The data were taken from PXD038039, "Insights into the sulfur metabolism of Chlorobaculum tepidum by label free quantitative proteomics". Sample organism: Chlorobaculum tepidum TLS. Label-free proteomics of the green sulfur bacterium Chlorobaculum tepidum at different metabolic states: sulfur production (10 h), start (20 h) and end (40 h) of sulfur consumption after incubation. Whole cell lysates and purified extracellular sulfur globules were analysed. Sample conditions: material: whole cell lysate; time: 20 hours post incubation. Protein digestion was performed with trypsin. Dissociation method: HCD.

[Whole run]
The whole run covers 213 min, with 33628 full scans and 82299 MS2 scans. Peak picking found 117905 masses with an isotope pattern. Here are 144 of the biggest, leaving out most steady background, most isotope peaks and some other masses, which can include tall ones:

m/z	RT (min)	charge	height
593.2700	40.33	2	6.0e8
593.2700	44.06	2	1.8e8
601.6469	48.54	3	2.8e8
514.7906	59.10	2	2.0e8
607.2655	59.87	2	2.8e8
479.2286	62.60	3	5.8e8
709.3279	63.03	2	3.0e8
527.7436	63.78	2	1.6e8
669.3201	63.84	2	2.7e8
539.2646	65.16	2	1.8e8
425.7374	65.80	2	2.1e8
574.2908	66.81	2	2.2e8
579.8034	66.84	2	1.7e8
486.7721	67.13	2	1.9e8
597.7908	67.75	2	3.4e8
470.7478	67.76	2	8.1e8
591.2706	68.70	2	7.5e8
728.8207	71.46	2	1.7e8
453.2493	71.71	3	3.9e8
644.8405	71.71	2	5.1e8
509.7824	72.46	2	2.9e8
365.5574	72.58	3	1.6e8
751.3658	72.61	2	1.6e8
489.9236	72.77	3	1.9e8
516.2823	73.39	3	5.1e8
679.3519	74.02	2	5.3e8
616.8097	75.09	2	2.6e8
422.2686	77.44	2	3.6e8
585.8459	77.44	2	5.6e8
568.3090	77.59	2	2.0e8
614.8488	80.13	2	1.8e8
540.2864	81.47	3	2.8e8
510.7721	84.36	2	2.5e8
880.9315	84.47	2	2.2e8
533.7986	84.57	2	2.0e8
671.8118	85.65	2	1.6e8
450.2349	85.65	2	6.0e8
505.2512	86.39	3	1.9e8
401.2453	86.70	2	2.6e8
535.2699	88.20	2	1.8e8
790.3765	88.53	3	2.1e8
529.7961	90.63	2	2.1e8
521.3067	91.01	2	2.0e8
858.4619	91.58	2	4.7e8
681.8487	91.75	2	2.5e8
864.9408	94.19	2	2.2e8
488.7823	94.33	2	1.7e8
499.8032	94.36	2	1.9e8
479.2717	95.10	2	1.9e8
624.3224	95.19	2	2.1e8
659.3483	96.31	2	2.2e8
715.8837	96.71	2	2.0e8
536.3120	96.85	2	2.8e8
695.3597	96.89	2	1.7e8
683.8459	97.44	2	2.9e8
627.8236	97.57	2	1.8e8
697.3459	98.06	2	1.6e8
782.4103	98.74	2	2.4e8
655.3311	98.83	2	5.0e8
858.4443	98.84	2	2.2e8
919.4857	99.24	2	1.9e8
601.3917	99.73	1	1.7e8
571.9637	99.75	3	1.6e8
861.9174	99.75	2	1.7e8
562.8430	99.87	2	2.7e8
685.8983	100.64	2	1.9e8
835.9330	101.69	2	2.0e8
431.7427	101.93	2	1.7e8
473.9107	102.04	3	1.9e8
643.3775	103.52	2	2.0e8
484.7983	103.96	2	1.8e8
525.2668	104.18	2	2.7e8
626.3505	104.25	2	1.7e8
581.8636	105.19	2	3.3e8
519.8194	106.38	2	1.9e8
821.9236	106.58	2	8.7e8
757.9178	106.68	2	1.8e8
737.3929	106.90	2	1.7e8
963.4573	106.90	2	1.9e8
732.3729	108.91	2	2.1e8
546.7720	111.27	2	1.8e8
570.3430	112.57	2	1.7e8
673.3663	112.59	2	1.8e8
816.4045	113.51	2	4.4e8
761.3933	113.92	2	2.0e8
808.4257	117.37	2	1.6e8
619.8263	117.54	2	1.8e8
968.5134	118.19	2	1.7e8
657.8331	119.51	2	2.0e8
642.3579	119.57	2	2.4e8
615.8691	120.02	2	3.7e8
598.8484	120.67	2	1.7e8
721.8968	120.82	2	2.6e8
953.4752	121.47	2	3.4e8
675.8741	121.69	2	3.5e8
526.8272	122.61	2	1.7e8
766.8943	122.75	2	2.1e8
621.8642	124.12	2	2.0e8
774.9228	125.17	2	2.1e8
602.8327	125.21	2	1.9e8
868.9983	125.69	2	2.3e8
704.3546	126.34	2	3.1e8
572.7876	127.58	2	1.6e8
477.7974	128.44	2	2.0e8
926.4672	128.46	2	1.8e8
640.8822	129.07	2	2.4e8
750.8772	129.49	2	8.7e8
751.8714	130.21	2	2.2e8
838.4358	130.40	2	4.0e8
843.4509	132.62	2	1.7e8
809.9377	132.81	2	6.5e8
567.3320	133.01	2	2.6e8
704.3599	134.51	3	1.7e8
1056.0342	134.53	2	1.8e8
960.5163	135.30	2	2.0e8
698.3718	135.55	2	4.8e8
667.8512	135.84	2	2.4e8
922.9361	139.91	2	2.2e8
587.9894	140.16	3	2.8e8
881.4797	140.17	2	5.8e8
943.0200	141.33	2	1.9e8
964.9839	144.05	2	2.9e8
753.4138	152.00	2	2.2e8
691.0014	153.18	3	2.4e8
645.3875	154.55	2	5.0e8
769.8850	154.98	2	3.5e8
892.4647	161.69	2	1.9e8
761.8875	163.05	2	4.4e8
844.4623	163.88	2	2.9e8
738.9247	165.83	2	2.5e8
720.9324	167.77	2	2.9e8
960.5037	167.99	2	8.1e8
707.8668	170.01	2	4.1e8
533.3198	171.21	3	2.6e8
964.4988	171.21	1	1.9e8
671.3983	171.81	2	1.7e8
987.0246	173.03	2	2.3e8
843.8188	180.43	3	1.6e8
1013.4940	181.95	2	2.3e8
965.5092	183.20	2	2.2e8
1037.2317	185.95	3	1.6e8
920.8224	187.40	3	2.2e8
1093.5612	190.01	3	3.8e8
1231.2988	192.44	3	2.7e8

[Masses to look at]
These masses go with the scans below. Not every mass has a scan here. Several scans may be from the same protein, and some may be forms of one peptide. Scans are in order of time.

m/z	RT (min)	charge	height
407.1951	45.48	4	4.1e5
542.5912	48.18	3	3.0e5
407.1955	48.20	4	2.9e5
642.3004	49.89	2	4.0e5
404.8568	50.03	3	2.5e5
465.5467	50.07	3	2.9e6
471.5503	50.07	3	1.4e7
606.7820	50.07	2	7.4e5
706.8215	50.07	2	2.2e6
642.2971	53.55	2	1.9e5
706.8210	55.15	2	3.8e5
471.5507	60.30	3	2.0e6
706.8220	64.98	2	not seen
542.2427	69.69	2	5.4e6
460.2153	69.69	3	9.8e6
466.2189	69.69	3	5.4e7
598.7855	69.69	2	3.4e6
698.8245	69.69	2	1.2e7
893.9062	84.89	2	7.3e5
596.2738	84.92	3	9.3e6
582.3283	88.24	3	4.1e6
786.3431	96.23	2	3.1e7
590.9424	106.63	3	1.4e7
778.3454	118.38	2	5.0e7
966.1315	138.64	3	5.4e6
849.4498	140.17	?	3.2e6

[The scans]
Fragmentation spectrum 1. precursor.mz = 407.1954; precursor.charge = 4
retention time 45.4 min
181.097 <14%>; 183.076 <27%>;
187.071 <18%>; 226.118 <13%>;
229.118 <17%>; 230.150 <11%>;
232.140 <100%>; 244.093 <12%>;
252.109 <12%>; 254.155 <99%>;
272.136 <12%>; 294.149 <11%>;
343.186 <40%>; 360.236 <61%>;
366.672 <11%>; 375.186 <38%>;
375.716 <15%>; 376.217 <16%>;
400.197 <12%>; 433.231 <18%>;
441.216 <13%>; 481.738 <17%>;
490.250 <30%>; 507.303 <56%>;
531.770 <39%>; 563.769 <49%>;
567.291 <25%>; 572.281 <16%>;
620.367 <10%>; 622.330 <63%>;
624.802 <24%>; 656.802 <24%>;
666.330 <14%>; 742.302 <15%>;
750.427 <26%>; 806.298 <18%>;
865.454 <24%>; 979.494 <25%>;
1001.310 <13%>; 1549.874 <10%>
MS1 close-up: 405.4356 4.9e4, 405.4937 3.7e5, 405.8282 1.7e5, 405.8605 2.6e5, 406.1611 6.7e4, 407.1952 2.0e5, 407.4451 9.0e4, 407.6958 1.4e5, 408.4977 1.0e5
Peaks accounted for: y(2) at 232.140 | y(3) at 360.236 | y(4) at 507.303 | y(4)^2 at 254.155 | y(5) at 622.330 | y(6) at 750.427 | y(6)^2 at 375.716 | y(7) at 865.454 | y(7)^2 at 433.231 | y(8) at 979.494 | y(8)^2 at 490.250 | y(9)^2 at 563.769 | y(11)^2 at 656.802 | y(8)-NH3^2 at 481.738 | y(9)-CH4SO^2 at 531.770 | y(11)-CH4SO^2 at 624.802 | b(2)-H2O at 183.076 | int(DA) at 187.071 | int(ID) at 229.118
Proposed peptides:
  EAIDAM[Oxidation]NDKDFKGR | 99%
Protein: RNA-binding protein (CT0132, Q8KG36)

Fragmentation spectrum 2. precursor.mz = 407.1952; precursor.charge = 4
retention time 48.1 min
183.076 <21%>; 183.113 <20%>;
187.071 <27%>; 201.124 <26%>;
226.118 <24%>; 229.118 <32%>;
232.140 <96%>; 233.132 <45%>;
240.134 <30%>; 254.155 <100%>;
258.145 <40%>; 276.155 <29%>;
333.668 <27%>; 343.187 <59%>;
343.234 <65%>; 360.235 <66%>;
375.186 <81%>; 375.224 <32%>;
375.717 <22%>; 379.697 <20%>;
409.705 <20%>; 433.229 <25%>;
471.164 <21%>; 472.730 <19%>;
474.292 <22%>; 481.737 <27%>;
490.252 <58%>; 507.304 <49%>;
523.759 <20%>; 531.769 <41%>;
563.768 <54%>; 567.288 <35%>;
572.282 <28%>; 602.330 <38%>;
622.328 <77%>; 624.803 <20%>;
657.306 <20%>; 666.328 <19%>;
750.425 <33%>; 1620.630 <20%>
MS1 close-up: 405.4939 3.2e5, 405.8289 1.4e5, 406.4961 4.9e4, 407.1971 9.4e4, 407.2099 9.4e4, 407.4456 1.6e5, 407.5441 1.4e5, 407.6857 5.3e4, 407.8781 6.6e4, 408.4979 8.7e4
Same precursor as scan 1, but 3 min later. Recurring here: scan 1's y(4), y(4)^2, y(5), y(6), y(6)^2, y(7)^2, y(8)^2 and y(9)^2.
Peaks accounted for: y(2) at 232.140 | y(3) at 360.235 | y(4) at 507.304 | y(4)^2 at 254.155 | y(5) at 622.328 | y(6) at 750.425 | y(6)^2 at 375.717 | y(7)^2 at 433.229 | y(8)^2 at 490.252 | y(9)^2 at 563.768 | y(8)-NH3^2 at 481.737 | y(9)-CH4SO^2 at 531.769 | b(2)-H2O at 183.076 | int(DA) at 187.071 | int(ID-CO) at 201.124 | int(ID) at 229.118
Proposed peptides:
  EAIDAM[Oxidation]NDKDFKGR | 99%
Protein: RNA-binding protein (CT0132, Q8KG36)

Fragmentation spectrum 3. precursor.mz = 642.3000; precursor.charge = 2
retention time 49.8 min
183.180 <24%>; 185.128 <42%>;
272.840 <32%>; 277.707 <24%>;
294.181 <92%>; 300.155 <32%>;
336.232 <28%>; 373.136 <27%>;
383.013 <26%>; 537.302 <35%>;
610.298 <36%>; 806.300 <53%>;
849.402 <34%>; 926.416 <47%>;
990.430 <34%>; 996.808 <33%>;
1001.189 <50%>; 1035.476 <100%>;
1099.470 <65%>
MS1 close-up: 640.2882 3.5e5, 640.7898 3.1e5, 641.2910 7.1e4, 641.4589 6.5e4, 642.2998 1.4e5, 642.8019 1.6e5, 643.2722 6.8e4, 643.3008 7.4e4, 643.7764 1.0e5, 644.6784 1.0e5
Peaks accounted for: y(2) at 294.181 | y(4) at 537.302 | y(9) at 1099.470 | b(2) at 185.128 | b(3) at 300.155 | y(9)-CH4SO at 1035.476 | b(9)-CH4SO at 926.416 | p-CH4SO^2 at 610.298
Proposed peptides:
  AIDAM[Oxidation]NDKDFK | 80%
Protein: RNA-binding protein (CT0132, Q8KG36), if the peptide is right

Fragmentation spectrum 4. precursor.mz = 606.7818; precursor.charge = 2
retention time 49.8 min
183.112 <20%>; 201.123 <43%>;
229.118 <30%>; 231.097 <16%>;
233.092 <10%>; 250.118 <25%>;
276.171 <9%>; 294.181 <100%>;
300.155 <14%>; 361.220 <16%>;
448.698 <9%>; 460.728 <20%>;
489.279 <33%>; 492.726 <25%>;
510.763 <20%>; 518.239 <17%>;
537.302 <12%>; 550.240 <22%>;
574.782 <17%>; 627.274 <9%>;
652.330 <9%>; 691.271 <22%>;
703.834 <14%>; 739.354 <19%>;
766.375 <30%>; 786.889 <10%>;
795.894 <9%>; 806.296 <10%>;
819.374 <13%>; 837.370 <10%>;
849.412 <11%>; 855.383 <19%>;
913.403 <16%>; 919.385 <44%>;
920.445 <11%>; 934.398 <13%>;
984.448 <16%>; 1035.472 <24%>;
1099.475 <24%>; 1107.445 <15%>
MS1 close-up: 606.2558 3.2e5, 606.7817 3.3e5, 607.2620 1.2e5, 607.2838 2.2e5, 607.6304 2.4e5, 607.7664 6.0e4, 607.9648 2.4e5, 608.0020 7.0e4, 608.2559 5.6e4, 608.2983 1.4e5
Peaks accounted for: y(2) at 294.181 | y(4) at 537.302 | y(5) at 652.330 | y(6) at 766.375 | y(7) at 913.403 | y(8) at 984.448 | y(8)^2 at 492.726 | y(9) at 1099.475 | y(9)^2 at 550.240 | b(2) at 229.118 | b(3) at 300.155 | b(8) at 919.385 | y(2)-H2O at 276.171 | y(7)-CH4SO at 849.412 | y(7)-NH3^2 at 448.698 | y(8)-CH4SO at 920.445 | y(8)-CH4SO^2 at 460.728 | y(9)-CH4SO at 1035.472 | y(9)-CH4SO^2 at 518.239 | b(8)-CH4SO at 855.383 | a(2) at 201.123 | p-CH4SO^2 at 574.782
Proposed peptides:
  IDAM[Oxidation]NDKDFK | 99%
Protein: RNA-binding protein (CT0132, Q8KG36)

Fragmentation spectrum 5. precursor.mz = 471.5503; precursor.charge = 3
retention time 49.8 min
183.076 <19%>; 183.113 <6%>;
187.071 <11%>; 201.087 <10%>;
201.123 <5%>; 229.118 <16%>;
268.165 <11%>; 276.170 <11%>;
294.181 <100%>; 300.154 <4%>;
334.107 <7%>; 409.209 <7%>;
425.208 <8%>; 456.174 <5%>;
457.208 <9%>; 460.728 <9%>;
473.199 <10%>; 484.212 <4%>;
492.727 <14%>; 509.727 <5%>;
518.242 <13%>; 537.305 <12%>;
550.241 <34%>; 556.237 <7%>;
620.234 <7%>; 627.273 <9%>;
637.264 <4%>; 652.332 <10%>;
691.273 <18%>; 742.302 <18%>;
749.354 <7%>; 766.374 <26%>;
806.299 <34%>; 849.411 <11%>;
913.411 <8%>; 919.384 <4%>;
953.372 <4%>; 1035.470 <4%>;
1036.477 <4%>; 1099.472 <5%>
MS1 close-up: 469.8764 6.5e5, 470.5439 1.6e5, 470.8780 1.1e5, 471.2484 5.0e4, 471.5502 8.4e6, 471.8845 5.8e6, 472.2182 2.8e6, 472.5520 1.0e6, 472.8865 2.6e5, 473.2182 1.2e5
Against scan 4, this peptide measures about 200.08 Da heavier. The two peak together, so the shorter may have broken off the longer in the ion source. Shared peaks include that scan's y(2), y(4), y(5), y(6), y(7), y(8)^2, y(9) and y(9)^2.
Peaks accounted for: y(2) at 294.181 | y(3) at 409.209 | y(4) at 537.305 | y(5) at 652.332 | y(6) at 766.374 | y(7) at 913.411 | y(7)^2 at 457.208 | y(8)^2 at 492.727 | y(9) at 1099.472 | y(9)^2 at 550.241 | b(2) at 201.087 | y(2)-H2O at 276.170 | y(6)-NH3 at 749.354 | y(7)-CH4SO at 849.411 | y(7)-CH4SO^2 at 425.208 | y(8)-CH4SO^2 at 460.728 | y(8)-NH3^2 at 484.212 | y(9)-CH4SO at 1035.470 | y(9)-CH4SO^2 at 518.242 | b(2)-H2O at 183.076 | int(DA) at 187.071 | int(ID-CO) at 201.123 | int(ID) at 229.118 | int(AID) at 300.154 | int(DAM[Oxidation]) at 334.107 | int(NDKD) at 473.199 | y(9)-CH4SO iso1 at 1036.477
Proposed peptides:
  EAIDAM[Oxidation]NDKDFK | 99%
Protein: RNA-binding protein (CT0132, Q8KG36)

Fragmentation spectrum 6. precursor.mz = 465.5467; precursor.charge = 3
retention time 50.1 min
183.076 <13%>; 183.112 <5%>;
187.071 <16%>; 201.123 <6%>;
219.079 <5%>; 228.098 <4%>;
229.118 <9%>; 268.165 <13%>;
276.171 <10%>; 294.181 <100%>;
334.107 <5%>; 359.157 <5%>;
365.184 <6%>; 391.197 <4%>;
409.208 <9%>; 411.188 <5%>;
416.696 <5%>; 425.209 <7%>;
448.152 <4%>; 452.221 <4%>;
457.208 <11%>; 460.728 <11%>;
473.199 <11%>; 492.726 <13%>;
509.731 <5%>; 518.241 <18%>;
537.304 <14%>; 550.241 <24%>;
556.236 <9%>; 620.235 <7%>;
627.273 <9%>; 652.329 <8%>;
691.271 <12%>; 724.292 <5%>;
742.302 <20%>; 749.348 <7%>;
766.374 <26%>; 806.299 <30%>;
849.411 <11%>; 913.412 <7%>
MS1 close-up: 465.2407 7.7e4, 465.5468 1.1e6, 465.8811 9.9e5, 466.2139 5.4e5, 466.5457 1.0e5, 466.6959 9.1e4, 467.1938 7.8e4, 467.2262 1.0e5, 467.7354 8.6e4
Against scan 5, the neutral mass is about 18.01 Da lighter. Recurring here: that scan's y(3), y(4), y(5), y(6), y(7), y(7)^2, y(8)^2 and y(9)^2. Shifted by that mass: that scan's b(2) to 183.076.
Peaks accounted for: y(2) at 294.181 | y(3) at 409.208 | y(4) at 537.304 | y(5) at 652.329 | y(6) at 766.374 | y(7) at 913.412 | y(7)^2 at 457.208 | y(8)^2 at 492.726 | y(9)^2 at 550.241 | b(2) at 183.076 | b(4) at 411.188 | y(2)-H2O at 276.171 | y(3)-H2O at 391.197 | y(6)-NH3 at 749.348 | y(7)-CH4SO at 849.411 | y(7)-CH4SO^2 at 425.209 | y(8)-CH4SO^2 at 460.728 | y(9)-CH4SO^2 at 518.241 | a(3) at 268.165 | int(DA) at 187.071 | int(ID-CO) at 201.123 | int(AM[Oxidation]) at 219.079 | int(ID) at 229.118 | int(DAM[Oxidation]) at 334.107 | int(DKD) at 359.157 | int(DAM[Oxidation]N) at 448.152 | int(NDKD) at 473.199
Proposed peptides:
  [Glu->pyro-Glu]-EAIDAM[Oxidation]NDKDFK | 75%
Protein: RNA-binding protein (CT0132, Q8KG36), if the peptide is right

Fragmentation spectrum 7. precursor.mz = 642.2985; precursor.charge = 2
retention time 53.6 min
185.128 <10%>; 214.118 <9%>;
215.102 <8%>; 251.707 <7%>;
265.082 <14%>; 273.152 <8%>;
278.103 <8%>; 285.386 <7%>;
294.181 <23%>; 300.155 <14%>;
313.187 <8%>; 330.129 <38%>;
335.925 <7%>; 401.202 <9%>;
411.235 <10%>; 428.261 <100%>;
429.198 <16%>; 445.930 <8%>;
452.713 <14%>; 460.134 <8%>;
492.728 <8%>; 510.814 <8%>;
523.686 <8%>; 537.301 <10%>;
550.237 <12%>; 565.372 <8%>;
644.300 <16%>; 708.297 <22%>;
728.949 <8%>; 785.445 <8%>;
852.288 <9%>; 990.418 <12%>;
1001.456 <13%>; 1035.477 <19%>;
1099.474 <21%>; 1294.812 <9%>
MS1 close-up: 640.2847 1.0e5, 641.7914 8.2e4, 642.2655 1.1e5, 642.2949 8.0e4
Against scan 4, this peptide measures about 71.03 Da heavier. Shared peaks include that scan's y(2), y(4), y(8)^2, y(9) and y(9)^2. Shifted by that mass: scan 4's b(2) to 300.155 (b(3) here), b(8) to 990.418 (b(9) here).
Peaks accounted for: y(2) at 294.181 | y(4) at 537.301 | y(8)^2 at 492.728 | y(9) at 1099.474 | y(9)^2 at 550.237 | b(2) at 185.128 | b(3) at 300.155 | b(9) at 990.418 | y(9)-CH4SO at 1035.477 | b(8)-H2O^2 at 429.198
Proposed peptides:
  AIDAM[Oxidation]NDKDFK | 60%
Protein: RNA-binding protein (CT0132, Q8KG36), if the peptide is right

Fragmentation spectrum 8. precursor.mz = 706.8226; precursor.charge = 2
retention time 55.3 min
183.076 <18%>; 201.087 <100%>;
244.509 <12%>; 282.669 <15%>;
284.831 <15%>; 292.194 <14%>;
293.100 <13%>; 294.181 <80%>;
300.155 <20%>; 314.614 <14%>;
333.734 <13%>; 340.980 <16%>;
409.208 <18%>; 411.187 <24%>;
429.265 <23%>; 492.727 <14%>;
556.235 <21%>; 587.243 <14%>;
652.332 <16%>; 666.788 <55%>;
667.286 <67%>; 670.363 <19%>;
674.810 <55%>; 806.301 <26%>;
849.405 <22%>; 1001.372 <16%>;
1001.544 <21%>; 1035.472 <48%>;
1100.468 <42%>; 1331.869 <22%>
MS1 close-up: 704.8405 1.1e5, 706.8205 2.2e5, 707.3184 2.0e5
The same neutral mass as scan 5, at another charge, but 6 min later. The peaks in common include that scan's b(2), y(2), y(3), y(5) and y(8)^2.
Peaks accounted for: y(2) at 294.181 | y(3) at 409.208 | y(5) at 652.332 | y(8)^2 at 492.727 | b(2) at 201.087 | y(7)-CH4SO at 849.405 | y(9)-CH4SO at 1035.472 | b(2)-H2O at 183.076 | b(4)-H2O at 411.187 | int(AID) at 300.155
Proposed peptides:
  EAIDAM[Oxidation]NDKDFK | 90%
Protein: RNA-binding protein (CT0132, Q8KG36)

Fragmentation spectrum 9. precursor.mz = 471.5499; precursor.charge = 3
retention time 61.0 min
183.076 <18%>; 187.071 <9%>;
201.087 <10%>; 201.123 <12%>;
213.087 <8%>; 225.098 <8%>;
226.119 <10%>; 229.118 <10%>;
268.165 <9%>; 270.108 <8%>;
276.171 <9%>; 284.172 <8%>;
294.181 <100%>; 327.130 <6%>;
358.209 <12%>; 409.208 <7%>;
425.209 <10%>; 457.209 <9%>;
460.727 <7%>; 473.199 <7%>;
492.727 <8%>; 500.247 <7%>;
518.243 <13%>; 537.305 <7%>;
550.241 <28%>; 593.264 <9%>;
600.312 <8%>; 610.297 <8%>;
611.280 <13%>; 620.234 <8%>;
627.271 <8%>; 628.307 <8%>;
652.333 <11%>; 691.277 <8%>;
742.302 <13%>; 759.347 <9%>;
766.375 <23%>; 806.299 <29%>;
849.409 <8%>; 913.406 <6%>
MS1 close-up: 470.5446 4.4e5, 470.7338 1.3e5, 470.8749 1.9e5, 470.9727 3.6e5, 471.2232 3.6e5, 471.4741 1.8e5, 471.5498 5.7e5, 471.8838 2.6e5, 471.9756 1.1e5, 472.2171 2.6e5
The same precursor as scan 5, but 11 min later. Recurring here: scan 5's y(3), y(4), y(5), y(6), y(7), y(7)^2, y(8)^2 and y(9)^2.
Peaks accounted for: y(2) at 294.181 | y(3) at 409.208 | y(4) at 537.305 | y(5) at 652.333 | y(6) at 766.375 | y(7) at 913.406 | y(7)^2 at 457.209 | y(8)^2 at 492.727 | y(9)^2 at 550.241 | b(2) at 201.087 | y(2)-H2O at 276.171 | y(7)-CH4SO at 849.409 | y(7)-CH4SO^2 at 425.209 | y(8)-CH4SO^2 at 460.727 | y(9)-CH4SO^2 at 518.243 | b(2)-H2O at 183.076 | int(DA) at 187.071 | int(ID-CO) at 201.123 | int(ID) at 229.118 | int(NDKD) at 473.199
Proposed peptides:
  EAIDAM[Oxidation]NDKDFK | 99%
Protein: RNA-binding protein (CT0132, Q8KG36)

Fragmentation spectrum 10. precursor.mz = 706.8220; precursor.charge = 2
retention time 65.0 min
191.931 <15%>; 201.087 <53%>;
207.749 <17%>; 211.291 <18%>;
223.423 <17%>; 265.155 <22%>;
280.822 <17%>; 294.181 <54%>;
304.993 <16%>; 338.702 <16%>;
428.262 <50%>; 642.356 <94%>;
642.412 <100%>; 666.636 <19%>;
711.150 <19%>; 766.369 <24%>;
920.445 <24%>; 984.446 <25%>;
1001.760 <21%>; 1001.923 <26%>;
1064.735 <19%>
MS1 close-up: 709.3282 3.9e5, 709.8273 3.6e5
The same neutral mass as scan 5, in a different charge state, but 15 min later. Recurring here: scan 5's b(2), y(2) and y(6).
Peaks accounted for: y(2) at 294.181 | y(6) at 766.369 | y(8) at 984.446 | b(2) at 201.087 | y(8)-CH4SO at 920.445
Proposed peptides:
  EAIDAM[Oxidation]NDKDFK | 90%
Protein: RNA-binding protein (CT0132, Q8KG36)

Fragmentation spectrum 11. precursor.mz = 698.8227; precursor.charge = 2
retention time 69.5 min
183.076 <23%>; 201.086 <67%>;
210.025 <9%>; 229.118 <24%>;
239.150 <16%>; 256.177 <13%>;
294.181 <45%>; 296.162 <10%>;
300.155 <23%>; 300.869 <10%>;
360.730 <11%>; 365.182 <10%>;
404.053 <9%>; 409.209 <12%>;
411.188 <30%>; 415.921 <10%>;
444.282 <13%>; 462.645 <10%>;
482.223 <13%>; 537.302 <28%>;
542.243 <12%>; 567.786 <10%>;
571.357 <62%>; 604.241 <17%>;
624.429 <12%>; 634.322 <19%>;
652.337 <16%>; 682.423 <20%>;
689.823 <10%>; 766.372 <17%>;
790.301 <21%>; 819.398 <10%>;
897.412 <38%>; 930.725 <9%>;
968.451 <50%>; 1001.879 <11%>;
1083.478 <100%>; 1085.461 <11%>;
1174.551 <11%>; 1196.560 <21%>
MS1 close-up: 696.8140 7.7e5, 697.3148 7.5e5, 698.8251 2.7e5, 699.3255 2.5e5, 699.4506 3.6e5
Compared with scan 9, this peptide measures about 16.00 Da lighter. Recurring here: scan 9's b(2), y(2), y(3), y(4) and y(6). Moved by the same mass, divided by the ion's charge: that scan's y(7) to 897.412, y(9)^2 to 542.243.
Peaks accounted for: y(2) at 294.181 | y(3) at 409.209 | y(4) at 537.302 | y(6) at 766.372 | y(7) at 897.412 | y(8) at 968.451 | y(9) at 1083.478 | y(9)^2 at 542.243 | y(10) at 1196.560 | b(2) at 201.086 | y(5)-H2O at 634.322 | b(2)-H2O at 183.076 | b(3)-H2O at 296.162 | b(4)-H2O at 411.188 | b(5)-H2O at 482.223 | b(10)-H2O at 1085.461 | p-H2O^2 at 689.823 | int(ID) at 229.118 | int(AID) at 300.155
Proposed peptides:
  EAIDAMNDKDFK | 99%
Protein: RNA-binding protein (CT0132, Q8KG36)

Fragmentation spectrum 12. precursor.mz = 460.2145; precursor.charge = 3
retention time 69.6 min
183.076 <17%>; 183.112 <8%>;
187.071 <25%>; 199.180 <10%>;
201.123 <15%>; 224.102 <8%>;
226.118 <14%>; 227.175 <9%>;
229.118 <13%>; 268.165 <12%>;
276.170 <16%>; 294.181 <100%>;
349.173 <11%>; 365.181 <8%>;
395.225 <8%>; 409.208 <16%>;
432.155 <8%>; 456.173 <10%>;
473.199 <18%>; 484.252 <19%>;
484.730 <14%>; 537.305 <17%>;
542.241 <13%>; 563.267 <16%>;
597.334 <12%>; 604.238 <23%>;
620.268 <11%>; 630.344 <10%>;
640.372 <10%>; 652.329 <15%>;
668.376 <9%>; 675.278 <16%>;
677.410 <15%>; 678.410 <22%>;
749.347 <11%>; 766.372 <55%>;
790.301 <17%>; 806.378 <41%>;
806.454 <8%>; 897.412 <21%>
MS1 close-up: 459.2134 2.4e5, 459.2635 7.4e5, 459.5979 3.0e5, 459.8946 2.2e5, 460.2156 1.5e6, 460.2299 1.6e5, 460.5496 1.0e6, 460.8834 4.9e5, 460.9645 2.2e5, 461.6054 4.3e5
Compared with scan 11, this peptide measures about 18.01 Da lighter. Shared peaks include scan 11's y(2), y(3), y(4), y(6), y(7) and y(9)^2. Moved by the same mass: that scan's b(2) to 183.076.
Peaks accounted for: y(2) at 294.181 | y(3) at 409.208 | y(4) at 537.305 | y(5) at 652.329 | y(6) at 766.372 | y(7) at 897.412 | y(8)^2 at 484.730 | y(9)^2 at 542.241 | b(2) at 183.076 | y(2)-H2O at 276.170 | y(6)-NH3 at 749.347 | a(3) at 268.165 | int(DA) at 187.071 | int(ID-CO) at 201.123 | int(ID) at 229.118 | int(DAMN) at 432.155 | int(NDKD) at 473.199
Proposed peptides:
  [Glu->pyro-Glu]-EAIDAMNDKDFK | 70%
Protein: RNA-binding protein (CT0132, Q8KG36), if the peptide is right

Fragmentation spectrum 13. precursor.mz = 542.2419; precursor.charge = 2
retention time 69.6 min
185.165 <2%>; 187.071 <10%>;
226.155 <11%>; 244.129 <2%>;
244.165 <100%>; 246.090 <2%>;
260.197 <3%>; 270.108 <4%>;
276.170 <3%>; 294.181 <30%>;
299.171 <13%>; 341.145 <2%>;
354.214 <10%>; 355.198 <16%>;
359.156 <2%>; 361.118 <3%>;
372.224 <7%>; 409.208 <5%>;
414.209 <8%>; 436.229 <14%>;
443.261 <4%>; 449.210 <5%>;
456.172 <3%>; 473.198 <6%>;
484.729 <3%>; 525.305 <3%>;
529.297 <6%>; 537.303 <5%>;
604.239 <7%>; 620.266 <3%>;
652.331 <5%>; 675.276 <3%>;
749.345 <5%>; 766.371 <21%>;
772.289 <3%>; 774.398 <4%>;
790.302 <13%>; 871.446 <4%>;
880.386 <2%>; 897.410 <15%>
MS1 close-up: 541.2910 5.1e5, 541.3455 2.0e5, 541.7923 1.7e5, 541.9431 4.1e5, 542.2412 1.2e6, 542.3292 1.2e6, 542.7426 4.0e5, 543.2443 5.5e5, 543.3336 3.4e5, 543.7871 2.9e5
Relative to scan 11, this peptide measures about 313.16 Da lighter. The two peak together, so the shorter may have broken off the longer in the ion source. Shared peaks include scan 11's y(2), y(3), y(4), y(6) and y(7).
Peaks accounted for: y(2) at 294.181 | y(3) at 409.208 | y(4) at 537.303 | y(5) at 652.331 | y(6) at 766.371 | y(7) at 897.410 | y(7)^2 at 449.210 | y(8)^2 at 484.729 | b(2) at 187.071 | b(6) at 675.276 | b(7) at 790.302 | y(2)-H2O at 276.170 | y(6)-NH3 at 749.345 | y(7)-NH3 at 880.386 | b(7)-H2O at 772.289 | int(DKD) at 359.156 | int(MND) at 361.118 | int(NDKD) at 473.198
Proposed peptides:
  DAMNDKDFK | 99%
Protein: RNA-binding protein (CT0132, Q8KG36)

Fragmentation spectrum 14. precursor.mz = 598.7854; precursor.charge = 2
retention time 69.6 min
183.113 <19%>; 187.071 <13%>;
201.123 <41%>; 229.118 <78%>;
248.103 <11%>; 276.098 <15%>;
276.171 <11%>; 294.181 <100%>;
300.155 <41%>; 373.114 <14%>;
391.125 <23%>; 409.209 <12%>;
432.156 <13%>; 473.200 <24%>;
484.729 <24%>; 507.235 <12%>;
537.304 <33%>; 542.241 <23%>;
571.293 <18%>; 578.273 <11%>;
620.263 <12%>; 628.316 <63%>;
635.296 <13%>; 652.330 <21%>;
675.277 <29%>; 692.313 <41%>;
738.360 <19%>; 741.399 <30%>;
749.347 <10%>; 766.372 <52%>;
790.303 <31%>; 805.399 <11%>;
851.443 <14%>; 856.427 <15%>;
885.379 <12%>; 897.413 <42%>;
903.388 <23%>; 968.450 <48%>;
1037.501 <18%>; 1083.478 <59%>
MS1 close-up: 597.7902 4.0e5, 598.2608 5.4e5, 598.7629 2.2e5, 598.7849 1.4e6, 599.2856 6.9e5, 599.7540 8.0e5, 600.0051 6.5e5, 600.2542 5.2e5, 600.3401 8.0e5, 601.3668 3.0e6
Relative to scan 4, this peptide measures about 15.99 Da lighter. Recurring here: scan 4's b(2), b(3), y(2), y(4), y(5) and y(6). Moved by the same mass, divided by the ion's charge: scan 4's b(8) to 903.388, y(7) to 897.413, y(8) to 968.450, y(8)^2 to 484.729, y(9) to 1083.478.
Peaks accounted for: y(2) at 294.181 | y(3) at 409.209 | y(4) at 537.304 | y(5) at 652.330 | y(6) at 766.372 | y(7) at 897.413 | y(8) at 968.450 | y(8)^2 at 484.729 | y(9) at 1083.478 | y(9)^2 at 542.241 | b(2) at 229.118 | b(3) at 300.155 | b(8) at 903.388 | y(2)-H2O at 276.171 | y(6)-NH3 at 749.347 | b(8)-H2O at 885.379 | a(2) at 201.123 | int(DA) at 187.071 | int(DAMN) at 432.156 | int(NDKD) at 473.200
Proposed peptides:
  IDAMNDKDFK | 99%
Protein: RNA-binding protein (CT0132, Q8KG36)

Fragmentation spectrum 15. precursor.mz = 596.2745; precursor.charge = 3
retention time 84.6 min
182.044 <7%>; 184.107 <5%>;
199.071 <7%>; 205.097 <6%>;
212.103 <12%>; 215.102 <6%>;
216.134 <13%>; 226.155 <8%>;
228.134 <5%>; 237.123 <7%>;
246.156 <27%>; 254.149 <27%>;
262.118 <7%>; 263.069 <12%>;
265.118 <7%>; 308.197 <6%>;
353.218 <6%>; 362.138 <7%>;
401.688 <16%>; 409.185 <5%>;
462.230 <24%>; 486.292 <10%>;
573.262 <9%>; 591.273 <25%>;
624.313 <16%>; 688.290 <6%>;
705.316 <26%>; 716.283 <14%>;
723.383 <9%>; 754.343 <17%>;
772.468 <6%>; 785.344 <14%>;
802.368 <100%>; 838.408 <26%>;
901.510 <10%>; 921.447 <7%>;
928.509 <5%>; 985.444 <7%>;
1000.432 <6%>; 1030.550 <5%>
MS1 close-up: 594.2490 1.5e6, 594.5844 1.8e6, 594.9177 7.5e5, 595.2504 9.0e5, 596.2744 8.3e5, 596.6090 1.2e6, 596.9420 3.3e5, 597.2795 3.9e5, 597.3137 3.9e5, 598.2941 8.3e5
Peaks accounted for: y(2) at 246.156 | y(4) at 462.230 | y(5) at 591.273 | y(6) at 705.316 | y(7) at 802.368 | y(7)^2 at 401.688 | b(2) at 216.134 | b(6) at 624.313 | b(7) at 723.383 | b(8) at 838.408 | b(9) at 985.444 | y(5)-H2O at 573.262 | y(6)-NH3 at 688.290 | y(7)-NH3 at 785.344 | y(9)-CH4SO at 1000.432 | b(9)-CH4SO at 921.447 | int(PN-CO) at 184.107 | int(GF) at 205.097 | int(PN) at 212.103 | int(VD) at 215.102 | int(GFG) at 262.118 | int(DM[Oxidation]) at 263.069 | int(VDM[Oxidation]) at 362.138 | int(GFGF) at 409.185
Proposed peptides:
  SKGFGFVDM[Oxidation]PNESEAR | 99%
Protein: RNA-binding protein (CT0132, Q8KG36)

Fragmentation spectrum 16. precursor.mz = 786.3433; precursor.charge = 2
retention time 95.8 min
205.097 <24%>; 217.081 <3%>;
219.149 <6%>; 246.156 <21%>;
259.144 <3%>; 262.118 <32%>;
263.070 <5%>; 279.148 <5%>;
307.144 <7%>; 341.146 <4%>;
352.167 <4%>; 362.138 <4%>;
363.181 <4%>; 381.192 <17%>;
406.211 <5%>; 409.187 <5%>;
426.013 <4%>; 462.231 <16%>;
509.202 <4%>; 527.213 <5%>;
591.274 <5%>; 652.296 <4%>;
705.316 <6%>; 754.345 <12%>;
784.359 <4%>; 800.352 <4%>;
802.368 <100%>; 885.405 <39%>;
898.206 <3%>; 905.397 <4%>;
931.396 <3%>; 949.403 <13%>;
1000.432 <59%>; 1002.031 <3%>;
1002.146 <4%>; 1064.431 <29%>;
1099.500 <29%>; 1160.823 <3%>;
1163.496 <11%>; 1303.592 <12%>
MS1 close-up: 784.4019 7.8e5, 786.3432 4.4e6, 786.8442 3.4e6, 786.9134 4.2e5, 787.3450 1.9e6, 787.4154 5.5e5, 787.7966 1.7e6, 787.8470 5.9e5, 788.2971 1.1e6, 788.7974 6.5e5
Compared with scan 15, the neutral mass is about 215.13 Da lighter. The peaks in common include scan 15's y(2), y(4), y(5), y(6) and y(7). Shifted by that mass: scan 15's b(6) to 409.187 (b(4) here).
Peaks accounted for: y(2) at 246.156 | y(4) at 462.231 | y(5) at 591.274 | y(6) at 705.316 | y(7) at 802.368 | y(8) at 949.403 | y(9) at 1064.431 | y(10) at 1163.496 | b(2) at 205.097 | b(3) at 262.118 | b(4) at 409.187 | y(7)-H2O at 784.359 | y(8)-CH4SO at 885.405 | y(8)-H2O at 931.396 | y(9)-CH4SO at 1000.432 | y(10)-CH4SO at 1099.500 | y(12)-CH4SO at 1303.592 | a(4) at 381.192 | p-CH4SO^2 at 754.345 | int(ES) at 217.081 | int(DM[Oxidation]) at 263.070 | int(PNE) at 341.146 | int(FGF) at 352.167 | int(VDM[Oxidation]) at 362.138
Proposed peptides:
  GFGFVDM[Oxidation]PNESEAR | 99%
Protein: RNA-binding protein (CT0132, Q8KG36)

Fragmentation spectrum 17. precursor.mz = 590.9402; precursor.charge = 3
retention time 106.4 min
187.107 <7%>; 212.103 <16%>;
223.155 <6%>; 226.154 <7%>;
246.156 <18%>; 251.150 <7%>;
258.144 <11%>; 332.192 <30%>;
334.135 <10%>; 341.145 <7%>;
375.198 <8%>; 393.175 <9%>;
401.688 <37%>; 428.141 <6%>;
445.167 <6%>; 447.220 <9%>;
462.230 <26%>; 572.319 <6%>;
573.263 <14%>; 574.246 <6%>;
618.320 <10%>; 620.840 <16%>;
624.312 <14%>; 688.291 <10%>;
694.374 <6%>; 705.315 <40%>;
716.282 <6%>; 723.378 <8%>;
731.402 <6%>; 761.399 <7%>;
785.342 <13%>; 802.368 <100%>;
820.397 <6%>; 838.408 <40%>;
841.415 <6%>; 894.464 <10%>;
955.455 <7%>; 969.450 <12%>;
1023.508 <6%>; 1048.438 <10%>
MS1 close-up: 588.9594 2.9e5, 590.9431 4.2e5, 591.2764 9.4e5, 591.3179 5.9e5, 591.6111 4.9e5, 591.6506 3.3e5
Compared with scan 15, the neutral mass is about 16.00 Da lighter. The peaks in common include scan 15's b(6), b(7), b(8), y(2), y(4), y(6), y(7) and y(7)^2. Moved by the same mass: scan 15's b(9) to 969.450.
Peaks accounted for: y(2) at 246.156 | y(3) at 375.198 | y(4) at 462.230 | y(6) at 705.315 | y(7) at 802.368 | y(7)^2 at 401.688 | y(9) at 1048.438 | b(6) at 624.312 | b(7) at 723.378 | b(8) at 838.408 | b(9) at 969.450 | y(5)-H2O at 573.263 | y(6)-NH3 at 688.291 | y(7)-NH3 at 785.342 | y(7)-NH3^2 at 393.175 | b(8)-H2O at 820.397 | int(PN) at 212.103 | int(PNE) at 341.145
Proposed peptides:
  SKGFGFVDMPNESEAR | 99%
Protein: RNA-binding protein (CT0132, Q8KG36)
Likely interfering peptide: HLLQEKEYIDNTIR, charge 3, m/z 591.31; its peaks: b(2) at 251.150 | y(5) at 618.320 | y(6) at 731.402 | y(7) at 894.464 | y(8) at 1023.508

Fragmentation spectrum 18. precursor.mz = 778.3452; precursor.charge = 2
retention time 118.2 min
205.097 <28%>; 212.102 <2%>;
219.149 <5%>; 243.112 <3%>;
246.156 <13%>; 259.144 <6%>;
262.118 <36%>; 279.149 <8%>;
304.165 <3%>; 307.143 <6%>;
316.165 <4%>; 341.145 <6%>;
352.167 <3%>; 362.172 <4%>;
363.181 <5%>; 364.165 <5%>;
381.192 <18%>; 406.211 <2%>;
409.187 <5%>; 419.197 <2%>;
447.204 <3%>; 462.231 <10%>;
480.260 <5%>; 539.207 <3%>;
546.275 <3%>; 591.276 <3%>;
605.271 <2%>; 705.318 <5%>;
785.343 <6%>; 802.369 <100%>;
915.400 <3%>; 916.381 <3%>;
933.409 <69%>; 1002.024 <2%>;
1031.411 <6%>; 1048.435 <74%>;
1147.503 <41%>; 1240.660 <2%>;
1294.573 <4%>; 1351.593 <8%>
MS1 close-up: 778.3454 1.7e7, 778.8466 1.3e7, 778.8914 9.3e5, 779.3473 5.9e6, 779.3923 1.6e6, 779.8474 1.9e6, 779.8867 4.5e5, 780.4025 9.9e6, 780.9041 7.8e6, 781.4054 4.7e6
Relative to scan 16, the neutral mass is about 16.00 Da lighter. The peaks in common include scan 16's b(2), b(3), b(4), y(2), y(4), y(5), y(6) and y(7). Shifted by that mass: that scan's y(8) to 933.409, y(9) to 1048.435, y(10) to 1147.503.
Peaks accounted for: y(2) at 246.156 | y(4) at 462.231 | y(5) at 591.276 | y(6) at 705.318 | y(7) at 802.369 | y(8) at 933.409 | y(9) at 1048.435 | y(10) at 1147.503 | y(11) at 1294.573 | y(12) at 1351.593 | b(2) at 205.097 | b(3) at 262.118 | b(4) at 409.187 | y(7)-NH3 at 785.343 | y(8)-H2O at 915.400 | y(8)-NH3 at 916.381 | y(9)-NH3 at 1031.411 | b(6)-H2O at 605.271 | a(4) at 381.192 | int(PN) at 212.102 | int(GFV) at 304.165 | int(PNE) at 341.145 | int(FGF) at 352.167 | int(FVD) at 362.172
Proposed peptides:
  GFGFVDMPNESEAR | 99%
Protein: RNA-binding protein (CT0132, Q8KG36)

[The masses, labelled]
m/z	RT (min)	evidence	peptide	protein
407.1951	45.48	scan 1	EAIDAM[Oxidation]NDKDFKGR	RNA-binding protein (Q8KG36)
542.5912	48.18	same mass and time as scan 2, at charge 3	EAIDAM[Oxidation]NDKDFKGR	RNA-binding protein (Q8KG36)
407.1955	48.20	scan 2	EAIDAM[Oxidation]NDKDFKGR	RNA-binding protein (Q8KG36)
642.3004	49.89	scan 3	AIDAM[Oxidation]NDKDFK (uncertain)	RNA-binding protein (Q8KG36), if the peptide is right
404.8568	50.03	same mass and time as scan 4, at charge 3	IDAM[Oxidation]NDKDFK	RNA-binding protein (Q8KG36)
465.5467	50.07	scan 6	[Glu->pyro-Glu]-EAIDAM[Oxidation]NDKDFK (uncertain)	RNA-binding protein (Q8KG36), if the peptide is right
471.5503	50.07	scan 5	EAIDAM[Oxidation]NDKDFK	RNA-binding protein (Q8KG36)
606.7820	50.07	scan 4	IDAM[Oxidation]NDKDFK	RNA-binding protein (Q8KG36)
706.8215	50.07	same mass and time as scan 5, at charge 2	EAIDAM[Oxidation]NDKDFK	RNA-binding protein (Q8KG36)
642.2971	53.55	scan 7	AIDAM[Oxidation]NDKDFK (uncertain)	RNA-binding protein (Q8KG36), if the peptide is right
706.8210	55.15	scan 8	EAIDAM[Oxidation]NDKDFK	RNA-binding protein (Q8KG36)
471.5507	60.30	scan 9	EAIDAM[Oxidation]NDKDFK	RNA-binding protein (Q8KG36)
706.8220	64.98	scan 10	EAIDAM[Oxidation]NDKDFK	RNA-binding protein (Q8KG36)
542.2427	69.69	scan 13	DAMNDKDFK	RNA-binding protein (Q8KG36)
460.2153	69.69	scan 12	[Glu->pyro-Glu]-EAIDAMNDKDFK (uncertain)	RNA-binding protein (Q8KG36), if the peptide is right
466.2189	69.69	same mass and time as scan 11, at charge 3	EAIDAMNDKDFK	RNA-binding protein (Q8KG36)
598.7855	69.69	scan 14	IDAMNDKDFK	RNA-binding protein (Q8KG36)
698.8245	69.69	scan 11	EAIDAMNDKDFK	RNA-binding protein (Q8KG36)
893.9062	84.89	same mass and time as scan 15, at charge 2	SKGFGFVDM[Oxidation]PNESEAR	RNA-binding protein (Q8KG36)
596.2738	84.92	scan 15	SKGFGFVDM[Oxidation]PNESEAR	RNA-binding protein (Q8KG36)
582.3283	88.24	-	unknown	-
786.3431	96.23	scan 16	GFGFVDM[Oxidation]PNESEAR	RNA-binding protein (Q8KG36)
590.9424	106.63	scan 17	SKGFGFVDMPNESEAR	RNA-binding protein (Q8KG36)
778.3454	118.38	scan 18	GFGFVDMPNESEAR	RNA-binding protein (Q8KG36)
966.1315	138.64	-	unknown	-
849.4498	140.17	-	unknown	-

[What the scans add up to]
- Scans 1, 2, 4, 5, 8, 9, 10, 11, 13, 14, 15, 16, 17 and 18: 6 peptides of RNA-binding protein (CT0132, Q8KG36). These scans cover residues 41-70 of its 90 residues. Scans 3, 6, 7 and 12 may belong here too.